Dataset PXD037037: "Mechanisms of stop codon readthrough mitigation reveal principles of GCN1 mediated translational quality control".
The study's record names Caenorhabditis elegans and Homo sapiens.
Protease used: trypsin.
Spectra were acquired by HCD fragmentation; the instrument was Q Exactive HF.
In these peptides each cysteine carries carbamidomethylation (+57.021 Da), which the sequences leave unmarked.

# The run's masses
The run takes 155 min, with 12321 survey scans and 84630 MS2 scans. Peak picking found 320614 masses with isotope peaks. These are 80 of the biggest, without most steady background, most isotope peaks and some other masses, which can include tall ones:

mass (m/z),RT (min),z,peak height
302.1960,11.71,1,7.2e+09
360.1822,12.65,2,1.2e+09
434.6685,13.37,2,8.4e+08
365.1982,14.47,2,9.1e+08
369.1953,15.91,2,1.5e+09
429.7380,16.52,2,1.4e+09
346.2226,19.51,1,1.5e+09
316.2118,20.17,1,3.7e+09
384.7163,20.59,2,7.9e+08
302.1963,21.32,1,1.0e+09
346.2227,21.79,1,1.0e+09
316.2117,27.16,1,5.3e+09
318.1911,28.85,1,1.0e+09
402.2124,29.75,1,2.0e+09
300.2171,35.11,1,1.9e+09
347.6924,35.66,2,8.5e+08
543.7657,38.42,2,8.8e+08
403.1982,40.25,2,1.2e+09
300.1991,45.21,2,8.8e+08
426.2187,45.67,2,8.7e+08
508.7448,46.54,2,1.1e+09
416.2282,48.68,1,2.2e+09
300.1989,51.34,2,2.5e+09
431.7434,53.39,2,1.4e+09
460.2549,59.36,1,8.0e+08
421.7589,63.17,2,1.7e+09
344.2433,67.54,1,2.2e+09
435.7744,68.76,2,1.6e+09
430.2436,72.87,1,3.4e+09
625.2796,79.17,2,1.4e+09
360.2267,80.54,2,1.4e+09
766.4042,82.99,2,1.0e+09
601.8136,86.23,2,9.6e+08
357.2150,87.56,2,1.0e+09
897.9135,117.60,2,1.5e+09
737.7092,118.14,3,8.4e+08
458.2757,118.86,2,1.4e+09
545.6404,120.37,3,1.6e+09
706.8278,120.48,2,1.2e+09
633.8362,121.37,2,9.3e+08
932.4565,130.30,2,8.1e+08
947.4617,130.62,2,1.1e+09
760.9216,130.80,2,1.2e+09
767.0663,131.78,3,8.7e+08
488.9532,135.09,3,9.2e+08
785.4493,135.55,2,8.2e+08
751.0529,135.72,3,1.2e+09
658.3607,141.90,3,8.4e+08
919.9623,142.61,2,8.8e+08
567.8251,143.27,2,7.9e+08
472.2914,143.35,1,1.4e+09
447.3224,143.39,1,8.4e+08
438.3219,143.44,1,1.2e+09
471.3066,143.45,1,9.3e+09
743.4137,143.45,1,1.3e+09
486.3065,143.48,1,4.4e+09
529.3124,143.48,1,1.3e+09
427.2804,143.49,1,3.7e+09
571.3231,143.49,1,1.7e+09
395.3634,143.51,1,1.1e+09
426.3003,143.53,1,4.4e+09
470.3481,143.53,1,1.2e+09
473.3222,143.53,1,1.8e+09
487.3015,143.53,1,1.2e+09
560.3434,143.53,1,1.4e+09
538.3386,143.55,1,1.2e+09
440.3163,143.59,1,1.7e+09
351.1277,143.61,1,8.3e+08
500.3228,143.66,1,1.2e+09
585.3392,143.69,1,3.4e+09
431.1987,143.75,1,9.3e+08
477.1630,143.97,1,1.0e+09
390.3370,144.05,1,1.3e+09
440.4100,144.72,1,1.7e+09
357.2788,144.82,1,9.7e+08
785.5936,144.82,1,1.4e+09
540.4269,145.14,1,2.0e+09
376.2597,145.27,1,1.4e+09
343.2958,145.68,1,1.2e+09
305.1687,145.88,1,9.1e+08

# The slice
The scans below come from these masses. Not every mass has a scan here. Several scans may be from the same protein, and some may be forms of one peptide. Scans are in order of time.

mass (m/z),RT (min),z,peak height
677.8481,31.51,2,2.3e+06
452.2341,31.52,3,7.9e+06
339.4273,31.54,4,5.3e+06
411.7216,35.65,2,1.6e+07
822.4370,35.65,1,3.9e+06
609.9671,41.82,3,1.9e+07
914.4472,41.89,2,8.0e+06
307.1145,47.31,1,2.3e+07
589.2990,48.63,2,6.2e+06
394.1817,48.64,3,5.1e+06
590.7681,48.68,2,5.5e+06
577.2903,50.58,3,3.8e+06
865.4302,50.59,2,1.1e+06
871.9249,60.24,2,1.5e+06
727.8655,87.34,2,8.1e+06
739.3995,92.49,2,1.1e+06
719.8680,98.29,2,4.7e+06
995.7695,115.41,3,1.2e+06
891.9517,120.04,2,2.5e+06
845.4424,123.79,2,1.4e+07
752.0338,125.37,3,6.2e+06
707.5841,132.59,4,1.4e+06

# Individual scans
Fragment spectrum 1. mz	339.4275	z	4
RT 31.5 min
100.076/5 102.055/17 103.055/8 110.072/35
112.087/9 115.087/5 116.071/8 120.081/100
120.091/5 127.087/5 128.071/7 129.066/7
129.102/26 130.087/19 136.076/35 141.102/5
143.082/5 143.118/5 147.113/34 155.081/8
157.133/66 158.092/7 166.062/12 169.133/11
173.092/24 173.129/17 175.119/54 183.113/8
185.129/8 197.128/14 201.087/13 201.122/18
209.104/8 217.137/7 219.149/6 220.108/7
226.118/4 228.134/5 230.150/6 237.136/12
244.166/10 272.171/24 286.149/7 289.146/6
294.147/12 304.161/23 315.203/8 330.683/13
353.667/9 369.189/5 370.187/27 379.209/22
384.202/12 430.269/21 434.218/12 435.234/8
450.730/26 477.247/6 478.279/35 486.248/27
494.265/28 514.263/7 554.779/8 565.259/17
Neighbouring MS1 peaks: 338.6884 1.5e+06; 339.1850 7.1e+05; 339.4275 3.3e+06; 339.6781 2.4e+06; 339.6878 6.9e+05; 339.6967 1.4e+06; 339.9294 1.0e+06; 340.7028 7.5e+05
Best hit: FVHAPRDEVER
Estimated confidence: 98%
Source protein: C3H1-type domain-containing protein (CELE_Y53G8AR.9, Q9N3F7)
Peak identities:
ion	m/z
E immonium	102.055
H immonium	110.072
R-NH3 immonium	112.087
F immonium	120.081
y1-NH3	158.092
y1	175.119
a2	219.149
y2-H2O	286.149
y2	304.161
internal-PRD	369.189
y9^3+	370.187
b3	384.202
y7^2+	450.730
y8-H2O^2+	477.247
y8^2+	486.248
y4-H2O	514.263
y9^2+	554.779

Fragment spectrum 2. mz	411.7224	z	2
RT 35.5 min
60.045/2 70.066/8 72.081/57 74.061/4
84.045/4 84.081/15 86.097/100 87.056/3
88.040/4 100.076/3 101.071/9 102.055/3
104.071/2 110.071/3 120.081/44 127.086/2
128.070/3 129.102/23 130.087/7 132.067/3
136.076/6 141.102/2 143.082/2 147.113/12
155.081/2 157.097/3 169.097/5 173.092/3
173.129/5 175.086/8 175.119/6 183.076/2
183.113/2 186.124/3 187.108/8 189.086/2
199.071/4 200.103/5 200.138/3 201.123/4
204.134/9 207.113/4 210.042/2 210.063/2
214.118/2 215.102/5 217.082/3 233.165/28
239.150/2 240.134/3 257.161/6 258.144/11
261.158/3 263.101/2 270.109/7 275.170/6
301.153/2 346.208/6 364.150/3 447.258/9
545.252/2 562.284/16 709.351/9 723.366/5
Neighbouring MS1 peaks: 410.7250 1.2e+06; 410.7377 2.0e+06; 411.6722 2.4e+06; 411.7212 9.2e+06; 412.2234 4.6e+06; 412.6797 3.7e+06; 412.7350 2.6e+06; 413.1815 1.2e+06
Best hit: LFDTAQK
Estimated confidence: 95%
Source protein: Apoptosis-linked gene 2-interacting protein X 1 (alx-1, P34552)
Peak identities:
ion	m/z
T immonium	74.061
Q-NH3 immonium	84.045
K-NH3 immonium	84.081
L/I immonium	86.097
D immonium	88.040
Q immonium	101.071
F immonium	120.081
y1-H2O	129.102
y1-NH3	130.087
y1	147.113
internal-TA-H2O	155.081
internal-TA	173.092
internal-DT-CO	189.086
internal-DT-H2O	199.071
internal-AQ	200.103
internal-DT	217.082
a2	233.165
y2-H2O	257.161
y2-NH3	258.144
b2	261.158
internal-FD	263.101
y2	275.170
y3	346.208
internal-FDT	364.150
y4	447.258
y5-NH3	545.252
y5	562.284
y6	709.351

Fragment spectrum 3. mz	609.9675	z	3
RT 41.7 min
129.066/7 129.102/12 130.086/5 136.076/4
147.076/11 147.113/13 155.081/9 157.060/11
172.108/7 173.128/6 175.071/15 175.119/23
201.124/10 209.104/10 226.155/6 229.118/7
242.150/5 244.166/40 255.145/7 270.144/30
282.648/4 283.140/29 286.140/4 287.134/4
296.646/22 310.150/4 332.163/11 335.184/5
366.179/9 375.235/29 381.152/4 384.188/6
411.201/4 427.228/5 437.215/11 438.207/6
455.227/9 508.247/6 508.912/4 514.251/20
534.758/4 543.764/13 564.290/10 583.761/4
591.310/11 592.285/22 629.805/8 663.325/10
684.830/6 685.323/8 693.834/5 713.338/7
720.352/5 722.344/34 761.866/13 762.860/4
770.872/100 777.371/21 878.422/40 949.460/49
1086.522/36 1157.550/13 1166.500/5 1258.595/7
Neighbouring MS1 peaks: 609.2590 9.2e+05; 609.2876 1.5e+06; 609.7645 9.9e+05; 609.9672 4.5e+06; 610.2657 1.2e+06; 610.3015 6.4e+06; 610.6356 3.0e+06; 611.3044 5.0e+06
Best hit: SSIPGQTAHATGETDTVR
Estimated confidence: 99%
Source protein: Apoptosis-linked gene 2-interacting protein X 1 (alx-1, P34552)
Peak identities:
ion	m/z
a2	147.076
internal-PG	155.081
b2-H2O	157.060
internal-SI-CO	173.128
b2	175.071
y1	175.119
internal-SI	201.124
internal-AH	209.104
b3-H2O	270.144
internal-PGQ	283.140
internal-GQT	287.134
internal-TAH	310.150
y3	375.235
internal-PGQT	384.188
internal-QTAH	438.207
internal-PGQTA	455.227
y15^3+	514.251
y10-H2O^2+	534.758
y10^2+	543.764
y5	591.310
internal-PGQTAH	592.285
y12^2+	629.805
y13-H2O^2+	684.830
y13-NH3^2+	685.323
y13^2+	693.834
y14-H2O^2+	713.338
y6	720.352
y14^2+	722.344
y15-H2O^2+	761.866
y15^2+	770.872
y7	777.371
y8	878.422
y9	949.460
y10	1086.522
y11	1157.550
y12	1258.595

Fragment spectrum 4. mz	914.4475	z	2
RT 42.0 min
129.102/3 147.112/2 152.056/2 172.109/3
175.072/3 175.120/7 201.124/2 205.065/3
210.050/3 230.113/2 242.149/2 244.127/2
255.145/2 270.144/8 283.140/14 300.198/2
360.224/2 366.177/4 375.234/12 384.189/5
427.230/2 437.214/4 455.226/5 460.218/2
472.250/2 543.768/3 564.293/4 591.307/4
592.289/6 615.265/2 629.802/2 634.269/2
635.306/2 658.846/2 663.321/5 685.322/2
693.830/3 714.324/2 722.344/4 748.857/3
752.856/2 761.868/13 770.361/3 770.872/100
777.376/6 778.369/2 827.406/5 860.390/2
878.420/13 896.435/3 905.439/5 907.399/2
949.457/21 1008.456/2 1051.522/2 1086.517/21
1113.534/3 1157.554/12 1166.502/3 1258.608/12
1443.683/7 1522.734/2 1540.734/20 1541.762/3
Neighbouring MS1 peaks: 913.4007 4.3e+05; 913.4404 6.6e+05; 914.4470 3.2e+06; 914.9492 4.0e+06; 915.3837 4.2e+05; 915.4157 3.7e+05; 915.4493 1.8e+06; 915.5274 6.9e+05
Same neutral mass as scan 3, in a different charge state and at about the same time. Shared peaks include scan 3's y10, y10^2+, y11, y12, y12^2+, y13^2+, y14^2+ and y15^2+.
Best hit: SSIPGQTAHATGETDTVR
Estimated confidence: 99%
Source protein: Apoptosis-linked gene 2-interacting protein X 1 (alx-1, P34552)
Peak identities:
ion	m/z
b2	175.072
y1	175.120
internal-SI	201.124
internal-QT	230.113
b3-H2O	270.144
internal-PGQ	283.140
y3	375.234
internal-PGQT	384.189
internal-PGQTA	455.226
y4-H2O	472.250
y10^2+	543.768
y5	591.307
y12^2+	629.802
y13-NH3^2+	685.322
y13^2+	693.830
y14^2+	722.344
y15-H2O^2+	761.868
y15^2+	770.872
y7	777.376
y16^2+	827.406
y8	878.420
p-H2O^2+	905.439
y9	949.457
b11	1051.522
y10	1086.517
y11	1157.554
y12	1258.608
y14	1443.683
y15-H2O	1522.734
y15	1540.734

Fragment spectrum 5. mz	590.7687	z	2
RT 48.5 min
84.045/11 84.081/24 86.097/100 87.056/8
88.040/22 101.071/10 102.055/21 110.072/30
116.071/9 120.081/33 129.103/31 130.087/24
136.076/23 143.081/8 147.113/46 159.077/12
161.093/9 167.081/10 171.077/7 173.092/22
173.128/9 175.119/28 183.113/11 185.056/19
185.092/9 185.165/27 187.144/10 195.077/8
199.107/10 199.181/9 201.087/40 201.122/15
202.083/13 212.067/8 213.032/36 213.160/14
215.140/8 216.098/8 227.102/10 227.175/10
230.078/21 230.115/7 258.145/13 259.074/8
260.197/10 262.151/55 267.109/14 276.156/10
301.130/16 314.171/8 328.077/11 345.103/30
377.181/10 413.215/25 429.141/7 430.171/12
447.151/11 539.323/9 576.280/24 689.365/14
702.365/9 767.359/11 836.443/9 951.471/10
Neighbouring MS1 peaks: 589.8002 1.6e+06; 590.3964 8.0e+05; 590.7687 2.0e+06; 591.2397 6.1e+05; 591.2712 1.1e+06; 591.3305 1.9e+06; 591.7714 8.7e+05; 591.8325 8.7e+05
Best hit: DNDFIYHEK
Estimated confidence: 99%
Source protein: Apoptosis-linked gene 2-interacting protein X 1 (alx-1, P34552)
Peak identities:
ion	m/z
E-H2O immonium	84.045
K-NH3 immonium	84.081
L/I immonium	86.097
N immonium	87.056
a1	88.040
E immonium	102.055
H immonium	110.072
F immonium	120.081
y1-H2O	129.103
y1-NH3	130.087
Y immonium	136.076
y1	147.113
a2	202.083
b2-H2O	212.067
b2	230.078
y2-H2O	258.145
internal-HE	267.109
y2	276.156
internal-YH	301.130
b3-NH3	328.077
b3	345.103
y3	413.215
internal-YHE	430.171
y4	576.280
y5	689.365

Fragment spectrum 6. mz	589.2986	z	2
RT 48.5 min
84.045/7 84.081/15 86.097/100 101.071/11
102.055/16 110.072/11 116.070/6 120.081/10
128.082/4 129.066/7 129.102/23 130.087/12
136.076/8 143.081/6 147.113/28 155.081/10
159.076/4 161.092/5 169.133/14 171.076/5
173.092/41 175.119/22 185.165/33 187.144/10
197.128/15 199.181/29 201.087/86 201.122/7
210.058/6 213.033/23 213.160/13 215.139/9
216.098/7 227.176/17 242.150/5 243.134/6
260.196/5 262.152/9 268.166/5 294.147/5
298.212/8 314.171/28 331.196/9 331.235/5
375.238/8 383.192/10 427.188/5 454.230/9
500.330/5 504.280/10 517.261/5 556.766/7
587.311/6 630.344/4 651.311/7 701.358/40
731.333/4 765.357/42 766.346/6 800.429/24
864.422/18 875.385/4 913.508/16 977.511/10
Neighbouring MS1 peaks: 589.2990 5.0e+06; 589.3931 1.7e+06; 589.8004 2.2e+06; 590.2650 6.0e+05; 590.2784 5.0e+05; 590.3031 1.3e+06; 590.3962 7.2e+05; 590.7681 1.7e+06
Best hit: AELVNM[Oxidation]ETVR
Estimated confidence: 99%
Source protein: Apoptosis-linked gene 2-interacting protein X 1 (alx-1, P34552)
Peak identities:
ion	m/z
E-H2O immonium	84.045
L/I immonium	86.097
E immonium	102.055
a2	173.092
y1	175.119
b2	201.087
b3	314.171
y3	375.238
y4	504.280
y5-CH4SO	587.311
y5	651.311
y6-CH4SO	701.358
y6	765.357
y7-CH4SO	800.429
y7	864.422
y8-CH4SO	913.508
y8	977.511

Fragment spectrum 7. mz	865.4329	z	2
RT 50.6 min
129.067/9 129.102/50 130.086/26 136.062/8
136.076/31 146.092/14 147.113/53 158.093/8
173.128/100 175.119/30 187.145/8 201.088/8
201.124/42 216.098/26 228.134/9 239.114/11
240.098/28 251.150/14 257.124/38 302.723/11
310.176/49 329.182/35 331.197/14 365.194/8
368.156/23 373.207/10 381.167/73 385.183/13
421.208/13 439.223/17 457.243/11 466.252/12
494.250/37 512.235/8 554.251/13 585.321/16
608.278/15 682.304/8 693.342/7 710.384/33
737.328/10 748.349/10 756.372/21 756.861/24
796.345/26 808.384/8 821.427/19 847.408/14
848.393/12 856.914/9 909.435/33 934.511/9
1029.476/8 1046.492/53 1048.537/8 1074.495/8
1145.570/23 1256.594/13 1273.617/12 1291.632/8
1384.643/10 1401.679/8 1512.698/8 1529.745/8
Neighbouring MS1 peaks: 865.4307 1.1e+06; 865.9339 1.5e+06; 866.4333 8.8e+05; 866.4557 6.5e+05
Best hit: TVQQQVHLNQDEYK
Estimated confidence: 99%
Source protein: Thymidylate synthase (Q9Y052)
Peak identities:
ion	m/z
y1-H2O	129.102
y1-NH3	130.086
Y immonium	136.076
y1	147.113
a2	173.128
b2	201.124
internal-VQ	228.134
internal-HL	251.150
internal-QQ	257.124
y2	310.176
b3	329.182
internal-QVH	365.194
internal-QQQ	385.183
y3-H2O	421.208
y3	439.223
b4	457.243
y4	554.251
y5	682.304
y12-H2O^2+	756.372
y12-NH3^2+	756.861
y6	796.345
b7	821.427
p-NH3^2+	856.914
y7	909.435
b8	934.511
y8-NH3	1029.476
y8	1046.492
y9	1145.570
y10-NH3	1256.594
y10	1273.617
b11	1291.632
y11-NH3	1384.643
y11	1401.679
y12-NH3	1512.698
y12	1529.745

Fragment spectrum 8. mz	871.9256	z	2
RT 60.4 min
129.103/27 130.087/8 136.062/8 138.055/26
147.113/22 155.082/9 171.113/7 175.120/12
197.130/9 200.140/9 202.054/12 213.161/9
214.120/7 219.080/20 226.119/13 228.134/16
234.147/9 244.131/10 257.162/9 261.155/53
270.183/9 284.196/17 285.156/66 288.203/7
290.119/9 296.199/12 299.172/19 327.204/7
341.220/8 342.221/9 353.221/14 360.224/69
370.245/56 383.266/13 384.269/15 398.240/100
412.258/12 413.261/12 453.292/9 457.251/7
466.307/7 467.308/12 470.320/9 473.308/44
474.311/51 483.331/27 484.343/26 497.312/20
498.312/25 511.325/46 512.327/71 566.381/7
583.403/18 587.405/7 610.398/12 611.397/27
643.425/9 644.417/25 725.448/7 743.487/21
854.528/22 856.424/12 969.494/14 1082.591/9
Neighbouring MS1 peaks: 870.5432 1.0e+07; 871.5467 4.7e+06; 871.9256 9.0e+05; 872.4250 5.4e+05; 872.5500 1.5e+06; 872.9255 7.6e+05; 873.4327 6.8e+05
Best hit: AM[Oxidation]AENQLINEEHISK
Estimated confidence: 90%
Source protein: Apoptosis-linked gene 2-interacting protein X 1 (alx-1, P34552)
Peak identities:
ion	m/z
y1-H2O	129.103
y1-NH3	130.087
y1	147.113
b2-CH4SO	155.082
b2	219.080
b3-CH4SO	226.119
y2	234.147
b3	290.119
y7	856.424
y8	969.494
y9	1082.591

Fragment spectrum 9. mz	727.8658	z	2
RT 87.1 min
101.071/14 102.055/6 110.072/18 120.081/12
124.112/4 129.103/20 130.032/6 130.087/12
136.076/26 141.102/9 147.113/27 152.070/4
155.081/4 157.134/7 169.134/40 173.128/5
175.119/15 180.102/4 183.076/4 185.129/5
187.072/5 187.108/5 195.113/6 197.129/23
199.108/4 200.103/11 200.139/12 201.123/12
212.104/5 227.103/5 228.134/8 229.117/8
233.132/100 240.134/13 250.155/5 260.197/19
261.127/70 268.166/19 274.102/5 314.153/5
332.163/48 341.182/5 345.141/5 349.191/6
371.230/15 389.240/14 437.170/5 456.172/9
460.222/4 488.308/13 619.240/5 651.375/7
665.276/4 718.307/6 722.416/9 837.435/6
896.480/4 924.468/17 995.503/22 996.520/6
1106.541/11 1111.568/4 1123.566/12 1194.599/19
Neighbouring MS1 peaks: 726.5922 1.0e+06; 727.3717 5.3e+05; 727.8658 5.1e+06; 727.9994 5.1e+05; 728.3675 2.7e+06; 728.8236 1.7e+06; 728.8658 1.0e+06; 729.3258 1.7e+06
Best hit: M[Oxidation]LAQASDAYVELK
Estimated confidence: 99%
Source protein: Apoptosis-linked gene 2-interacting protein X 1 (alx-1, P34552)
Peak identities:
ion	m/z
Q immonium	101.071
E immonium	102.055
y1-H2O	129.103
y1-NH3	130.087
Y immonium	136.076
y1	147.113
internal-LA-CO	157.134
internal-LA	185.129
internal-DA	187.072
b2-CH4SO	197.129
internal-AQ	200.103
internal-VE-CO	201.123
internal-VE	229.117
a2	233.132
y2	260.197
b2	261.127
b3-CH4SO	268.166
internal-ASD	274.102
b3-H2O	314.153
b3	332.163
internal-ASDA	345.141
y3-H2O	371.230
y3	389.240
internal-SDAY	437.170
b4	460.222
y4	488.308
y5	651.375
y6	722.416
y7	837.435
y8	924.468
y9	995.503
y10-NH3	1106.541
y10	1123.566
y11	1194.599

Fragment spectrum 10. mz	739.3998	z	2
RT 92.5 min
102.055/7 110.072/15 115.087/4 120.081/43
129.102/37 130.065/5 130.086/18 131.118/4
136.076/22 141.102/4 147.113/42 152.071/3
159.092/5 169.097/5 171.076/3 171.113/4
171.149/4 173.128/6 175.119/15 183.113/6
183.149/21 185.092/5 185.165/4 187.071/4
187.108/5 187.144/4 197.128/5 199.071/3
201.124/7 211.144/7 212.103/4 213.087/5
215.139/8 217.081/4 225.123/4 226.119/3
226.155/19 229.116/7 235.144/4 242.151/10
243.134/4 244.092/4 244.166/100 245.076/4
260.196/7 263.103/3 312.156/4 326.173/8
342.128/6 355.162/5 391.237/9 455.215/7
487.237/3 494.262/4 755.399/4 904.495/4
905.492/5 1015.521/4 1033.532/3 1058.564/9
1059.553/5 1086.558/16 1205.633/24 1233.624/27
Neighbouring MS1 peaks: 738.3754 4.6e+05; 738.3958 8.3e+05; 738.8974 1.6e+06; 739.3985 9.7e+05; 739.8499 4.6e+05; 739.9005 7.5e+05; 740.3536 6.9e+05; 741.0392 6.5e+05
Best hit: IQLDREPYAFPK at M+1
Estimated confidence: 99%
Source protein: Thymidylate synthase (Q9Y052)
Peak identities:
ion	m/z
E immonium	102.055
F immonium	120.081
y1-H2O	129.102
y1-NH3	130.086
Y immonium	136.076
y1	147.113
internal-LD-CO	201.124
b2-NH3	225.123
y2-H2O	226.155
internal-LD	229.116
b2	242.151
y2	244.166
y3	391.237
b6	755.399
b8	1015.521
a9	1058.564
b9	1086.558
a10	1205.633
b10	1233.624

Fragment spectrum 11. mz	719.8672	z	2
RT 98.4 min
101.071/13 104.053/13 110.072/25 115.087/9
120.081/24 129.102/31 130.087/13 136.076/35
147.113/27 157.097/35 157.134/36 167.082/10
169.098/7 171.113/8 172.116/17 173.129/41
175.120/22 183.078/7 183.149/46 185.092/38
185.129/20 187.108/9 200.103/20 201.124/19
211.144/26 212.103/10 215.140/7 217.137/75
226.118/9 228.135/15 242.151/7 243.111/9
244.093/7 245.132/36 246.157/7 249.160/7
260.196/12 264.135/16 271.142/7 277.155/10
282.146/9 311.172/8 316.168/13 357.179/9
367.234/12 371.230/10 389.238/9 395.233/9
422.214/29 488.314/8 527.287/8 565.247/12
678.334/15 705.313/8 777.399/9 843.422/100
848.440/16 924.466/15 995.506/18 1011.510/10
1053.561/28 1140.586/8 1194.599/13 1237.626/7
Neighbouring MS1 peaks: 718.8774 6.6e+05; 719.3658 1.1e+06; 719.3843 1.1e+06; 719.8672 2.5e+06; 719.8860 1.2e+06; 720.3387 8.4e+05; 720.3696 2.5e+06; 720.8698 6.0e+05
Compared with scan 9, this peptide measures about 16.00 Da lighter. Shared peaks include that scan's y1, y2, y3, y4, y8, y9 and y11. Moved by the same mass: that scan's b2 to 245.132, b3 to 316.168.
Best hit: MLAQASDAYVELK
Estimated confidence: 99%
Source protein: Apoptosis-linked gene 2-interacting protein X 1 (alx-1, P34552)
Peak identities:
ion	m/z
Q immonium	101.071
M immonium	104.053
y1-H2O	129.102
y1-NH3	130.087
Y immonium	136.076
y1	147.113
a2	217.137
b2	245.132
y2	260.196
internal-AQA	271.142
b3	316.168
y3-H2O	371.230
y3	389.238
y4	488.314
y8	924.466
y9	995.506
y11	1194.599

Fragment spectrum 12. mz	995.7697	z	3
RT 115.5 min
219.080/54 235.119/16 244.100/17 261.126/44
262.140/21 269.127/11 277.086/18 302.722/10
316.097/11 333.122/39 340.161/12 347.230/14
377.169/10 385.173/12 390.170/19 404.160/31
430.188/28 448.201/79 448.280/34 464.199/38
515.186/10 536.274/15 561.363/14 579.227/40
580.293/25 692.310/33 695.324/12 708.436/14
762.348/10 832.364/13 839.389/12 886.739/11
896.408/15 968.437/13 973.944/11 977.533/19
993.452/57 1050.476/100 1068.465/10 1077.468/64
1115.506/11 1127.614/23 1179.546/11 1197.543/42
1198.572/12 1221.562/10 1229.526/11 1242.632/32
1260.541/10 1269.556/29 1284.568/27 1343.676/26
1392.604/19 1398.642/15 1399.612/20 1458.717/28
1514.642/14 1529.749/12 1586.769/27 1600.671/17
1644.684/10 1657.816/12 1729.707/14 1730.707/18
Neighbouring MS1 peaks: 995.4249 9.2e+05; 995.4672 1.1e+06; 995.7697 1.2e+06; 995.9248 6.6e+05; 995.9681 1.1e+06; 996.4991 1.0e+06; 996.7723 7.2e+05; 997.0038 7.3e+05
Best hit: FYHPSEAPPISDHDYNFCIDYQNR
Estimated confidence: 90%
Source protein: C3H1-type domain-containing protein (CELE_Y53G8AR.9, Q9N3F7)
Peak identities:
ion	m/z
internal-PSEA	385.173
b3-H2O	430.188
b3	448.201
y4	580.293
y5	695.324
b7	832.364
y7	968.437
y17-H2O^2+	1068.465
y17^2+	1077.468
y8	1115.506
y9	1229.526
y21-H2O^2+	1260.541
y21^2+	1269.556
y10	1392.604
y12	1644.684

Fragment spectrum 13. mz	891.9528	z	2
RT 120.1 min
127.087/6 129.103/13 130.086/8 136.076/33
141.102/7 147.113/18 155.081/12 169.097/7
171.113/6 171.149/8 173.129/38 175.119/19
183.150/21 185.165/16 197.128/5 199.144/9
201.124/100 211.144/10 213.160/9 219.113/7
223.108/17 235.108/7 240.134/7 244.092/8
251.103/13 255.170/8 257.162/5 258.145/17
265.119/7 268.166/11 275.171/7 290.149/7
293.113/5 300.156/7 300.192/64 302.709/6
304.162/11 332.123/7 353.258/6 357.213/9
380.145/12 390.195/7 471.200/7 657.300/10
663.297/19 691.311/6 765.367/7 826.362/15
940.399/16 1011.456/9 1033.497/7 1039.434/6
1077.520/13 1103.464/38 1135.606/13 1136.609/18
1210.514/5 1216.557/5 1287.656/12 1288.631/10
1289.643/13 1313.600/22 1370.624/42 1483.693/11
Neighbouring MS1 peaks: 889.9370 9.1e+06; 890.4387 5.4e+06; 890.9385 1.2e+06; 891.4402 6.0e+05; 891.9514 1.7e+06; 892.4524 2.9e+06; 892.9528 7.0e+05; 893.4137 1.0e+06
Best hit: SLVIGPIYNYGSEDQK
Estimated confidence: 99%
Source protein: Probable glutaryl-CoA dehydrogenase, mitochondrial (F54D5.7, Q20772)
Peak identities:
ion	m/z
internal-GP-CO	127.087
y1-H2O	129.103
y1-NH3	130.086
Y immonium	136.076
y1	147.113
internal-GP	155.081
internal-IG	171.113
a2	173.129
internal-PI-CO	183.150
internal-LV-CO	185.165
b2	201.124
internal-PI	211.144
internal-LV	213.160
internal-DQ	244.092
y2-H2O	257.162
y2-NH3	258.145
internal-IGP	268.166
y2	275.171
b3	300.192
y3	390.195
y11^2+	657.300
y6	663.297
y7	826.362
y8	940.399
y9	1103.464
y10	1216.557
y11	1313.600
y12	1370.624
y13	1483.693

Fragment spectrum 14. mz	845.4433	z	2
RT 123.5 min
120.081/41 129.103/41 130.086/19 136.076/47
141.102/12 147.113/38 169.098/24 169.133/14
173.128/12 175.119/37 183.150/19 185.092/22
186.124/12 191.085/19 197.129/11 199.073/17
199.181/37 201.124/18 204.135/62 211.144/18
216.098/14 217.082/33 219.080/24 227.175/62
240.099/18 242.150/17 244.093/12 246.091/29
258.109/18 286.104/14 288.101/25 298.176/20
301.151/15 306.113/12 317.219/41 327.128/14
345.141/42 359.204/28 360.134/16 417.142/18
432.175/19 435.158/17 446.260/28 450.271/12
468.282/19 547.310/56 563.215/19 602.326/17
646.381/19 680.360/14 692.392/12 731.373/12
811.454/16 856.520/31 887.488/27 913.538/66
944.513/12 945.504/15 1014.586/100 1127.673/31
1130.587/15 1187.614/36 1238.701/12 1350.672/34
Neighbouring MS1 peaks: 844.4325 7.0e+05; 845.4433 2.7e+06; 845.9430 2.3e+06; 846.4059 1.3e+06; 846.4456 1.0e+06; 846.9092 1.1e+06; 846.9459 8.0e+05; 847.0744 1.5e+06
Best hit: MSSEQLTGPLVTEIGK
Estimated confidence: 99%
Source protein: Apoptosis-linked gene 2-interacting protein X 1 (alx-1, P34552)
Peak identities:
ion	m/z
y1-H2O	129.103
y1-NH3	130.086
y1	147.113
y2-H2O	186.124
a2	191.085
y2	204.135
b2	219.080
b3-H2O	288.101
b3	306.113
y3	317.219
internal-SEQ-H2O	327.128
internal-SEQ	345.141
b4-H2O	417.142
internal-SSEQ	432.175
b4	435.158
y4	446.260
y5	547.310
b5	563.215
y6	646.381
y8	856.520
y9	913.538
y10	1014.586
y11	1127.673
y12-NH3	1238.701

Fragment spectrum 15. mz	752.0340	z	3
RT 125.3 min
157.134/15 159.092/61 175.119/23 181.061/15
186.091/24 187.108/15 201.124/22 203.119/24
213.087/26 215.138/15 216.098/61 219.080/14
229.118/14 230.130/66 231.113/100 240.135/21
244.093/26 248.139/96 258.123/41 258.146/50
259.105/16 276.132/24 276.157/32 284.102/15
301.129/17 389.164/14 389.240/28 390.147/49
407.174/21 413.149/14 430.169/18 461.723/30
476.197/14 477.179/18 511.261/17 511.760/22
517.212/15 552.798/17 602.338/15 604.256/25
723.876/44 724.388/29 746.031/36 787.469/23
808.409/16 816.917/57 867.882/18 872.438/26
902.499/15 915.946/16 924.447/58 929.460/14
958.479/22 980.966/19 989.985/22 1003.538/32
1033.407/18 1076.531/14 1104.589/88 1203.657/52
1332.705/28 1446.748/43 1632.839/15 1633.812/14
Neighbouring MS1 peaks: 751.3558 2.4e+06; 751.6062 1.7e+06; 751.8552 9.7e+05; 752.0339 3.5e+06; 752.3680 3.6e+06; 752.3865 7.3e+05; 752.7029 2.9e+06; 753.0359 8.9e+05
Best hit: QFMSQWNEVTTDRELLEK
Estimated confidence: 99%
Source protein: Apoptosis-linked gene 2-interacting protein X 1 (alx-1, P34552)
Peak identities:
ion	m/z
W immonium	159.092
internal-VT	201.124
internal-SQ	216.098
internal-MS	219.080
internal-EV	229.118
internal-NE	244.093
a2	248.139
b2-H2O	258.123
y2-H2O	258.146
b2-NH3	259.105
b2	276.132
y2	276.157
internal-WN	301.129
b3-H2O	389.164
y3	389.240
b3-NH3	390.147
b3	407.174
b4-H2O	476.197
b4-NH3	477.179
y9^2+	552.798
y10^2+	602.338
b5-H2O	604.256
y12^2+	723.876
p-H2O^3+	746.031
y6	787.469
y13-NH3^2+	808.409
y13^2+	816.917
b14-H2O^2+	867.882
y14-NH3^2+	872.438
y7	902.499
y15-NH3^2+	915.946
y15^2+	924.447
b16-H2O^2+	980.966
b16^2+	989.985
y8	1003.538
b8-H2O	1033.407
y9	1104.589
y10	1203.657
y11	1332.705
y12	1446.748
y13	1632.839

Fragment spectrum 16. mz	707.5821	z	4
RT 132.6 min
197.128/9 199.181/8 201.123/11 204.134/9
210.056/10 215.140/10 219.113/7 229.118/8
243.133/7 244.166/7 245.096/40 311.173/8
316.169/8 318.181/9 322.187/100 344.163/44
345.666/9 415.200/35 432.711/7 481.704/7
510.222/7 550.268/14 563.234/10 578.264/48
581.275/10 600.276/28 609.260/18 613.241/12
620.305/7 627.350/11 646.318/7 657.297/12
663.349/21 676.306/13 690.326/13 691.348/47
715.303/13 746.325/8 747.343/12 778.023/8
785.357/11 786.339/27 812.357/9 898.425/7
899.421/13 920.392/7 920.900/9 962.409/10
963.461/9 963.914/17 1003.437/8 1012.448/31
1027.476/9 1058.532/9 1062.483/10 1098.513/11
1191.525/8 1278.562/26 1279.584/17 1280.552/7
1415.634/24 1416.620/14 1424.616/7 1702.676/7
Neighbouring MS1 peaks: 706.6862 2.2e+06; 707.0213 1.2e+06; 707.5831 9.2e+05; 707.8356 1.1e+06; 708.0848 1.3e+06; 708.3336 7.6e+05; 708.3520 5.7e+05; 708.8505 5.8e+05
Best hit: PM[Oxidation]VAYLLPSTDAHHSEYLADYDFR
Estimated confidence: 70%
Competing matches: P[Oxidation]MVAYLLPSTDAHHSEYLADYDFR [25%]
Too few site-determining ions to place the modification firmly.
Source protein: Xaa-Pro aminopeptidase app-1 (app-1, O44750)
Peak identities for the first candidate:
ion	m/z
y3^2+	219.113
b2	245.096
a3	316.169
y2	322.187
b3	344.163
b4	415.200
a5	550.268
b5	578.264
y4	600.276
internal-PSTDAH	609.260
b6-CH4SO	627.350
a6	663.349
b6	691.348
y5	715.303
y6	786.339
y13^2+	812.357
y7	899.421
y15^2+	920.392
y15^2+ iso1	920.900
y16^2+	963.914
y17-H2O^2+	1003.437
y17^2+	1012.448
y8	1062.483
y9	1191.525
y10	1278.562
y11	1415.634

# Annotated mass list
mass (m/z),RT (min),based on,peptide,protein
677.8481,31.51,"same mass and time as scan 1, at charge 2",FVHAPRDEVER,C3H1-type domain-containing protein (Q9N3F7)
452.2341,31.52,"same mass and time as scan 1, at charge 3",FVHAPRDEVER,C3H1-type domain-containing protein (Q9N3F7)
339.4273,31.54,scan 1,FVHAPRDEVER,C3H1-type domain-containing protein (Q9N3F7)
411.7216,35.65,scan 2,LFDTAQK,alx-1
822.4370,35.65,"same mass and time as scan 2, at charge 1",LFDTAQK,alx-1
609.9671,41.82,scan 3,SSIPGQTAHATGETDTVR,alx-1
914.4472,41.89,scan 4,SSIPGQTAHATGETDTVR,alx-1
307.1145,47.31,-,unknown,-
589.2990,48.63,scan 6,AELVNM[Oxidation]ETVR,alx-1
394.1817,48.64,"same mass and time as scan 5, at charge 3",DNDFIYHEK,alx-1
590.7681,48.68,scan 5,DNDFIYHEK,alx-1
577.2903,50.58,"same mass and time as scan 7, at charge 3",TVQQQVHLNQDEYK,Thymidylate synthase (Q9Y052)
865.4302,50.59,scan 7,TVQQQVHLNQDEYK,Thymidylate synthase (Q9Y052)
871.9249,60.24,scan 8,AM[Oxidation]AENQLINEEHISK,alx-1
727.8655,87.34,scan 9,M[Oxidation]LAQASDAYVELK,alx-1
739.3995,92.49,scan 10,IQLDREPYAFPK at M+1,Thymidylate synthase (Q9Y052)
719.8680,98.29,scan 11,MLAQASDAYVELK,alx-1
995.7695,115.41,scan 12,FYHPSEAPPISDHDYNFCIDYQNR,C3H1-type domain-containing protein (Q9N3F7)
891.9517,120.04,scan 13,SLVIGPIYNYGSEDQK,F54D5.7
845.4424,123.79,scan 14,MSSEQLTGPLVTEIGK,alx-1
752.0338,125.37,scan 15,QFMSQWNEVTTDRELLEK,alx-1
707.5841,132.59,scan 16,PM[Oxidation]VAYLLPSTDAHHSEYLADYDFR (site uncertain),app-1

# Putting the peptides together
- Scans 1 and 12: 2 peptides of C3H1-type domain-containing protein (CELE_Y53G8AR.9, Q9N3F7). These scans cover residues 75-98 and 107-117 of its 315 residues.
- Scans 2, 3, 4, 5, 6, 8, 9, 11, 14 and 15: 8 peptides of Apoptosis-linked gene 2-interacting protein X 1 (alx-1, P34552). These scans cover residues 288-294, 320-328, 381-390, 486-501, 539-556, 560-577, 593-607 and 661-673 of its 882 residues.
- Scans 7 and 10: 2 peptides of Thymidylate synthase (Q9Y052). These scans cover residues 20-33 and 269-280 of its 315 residues.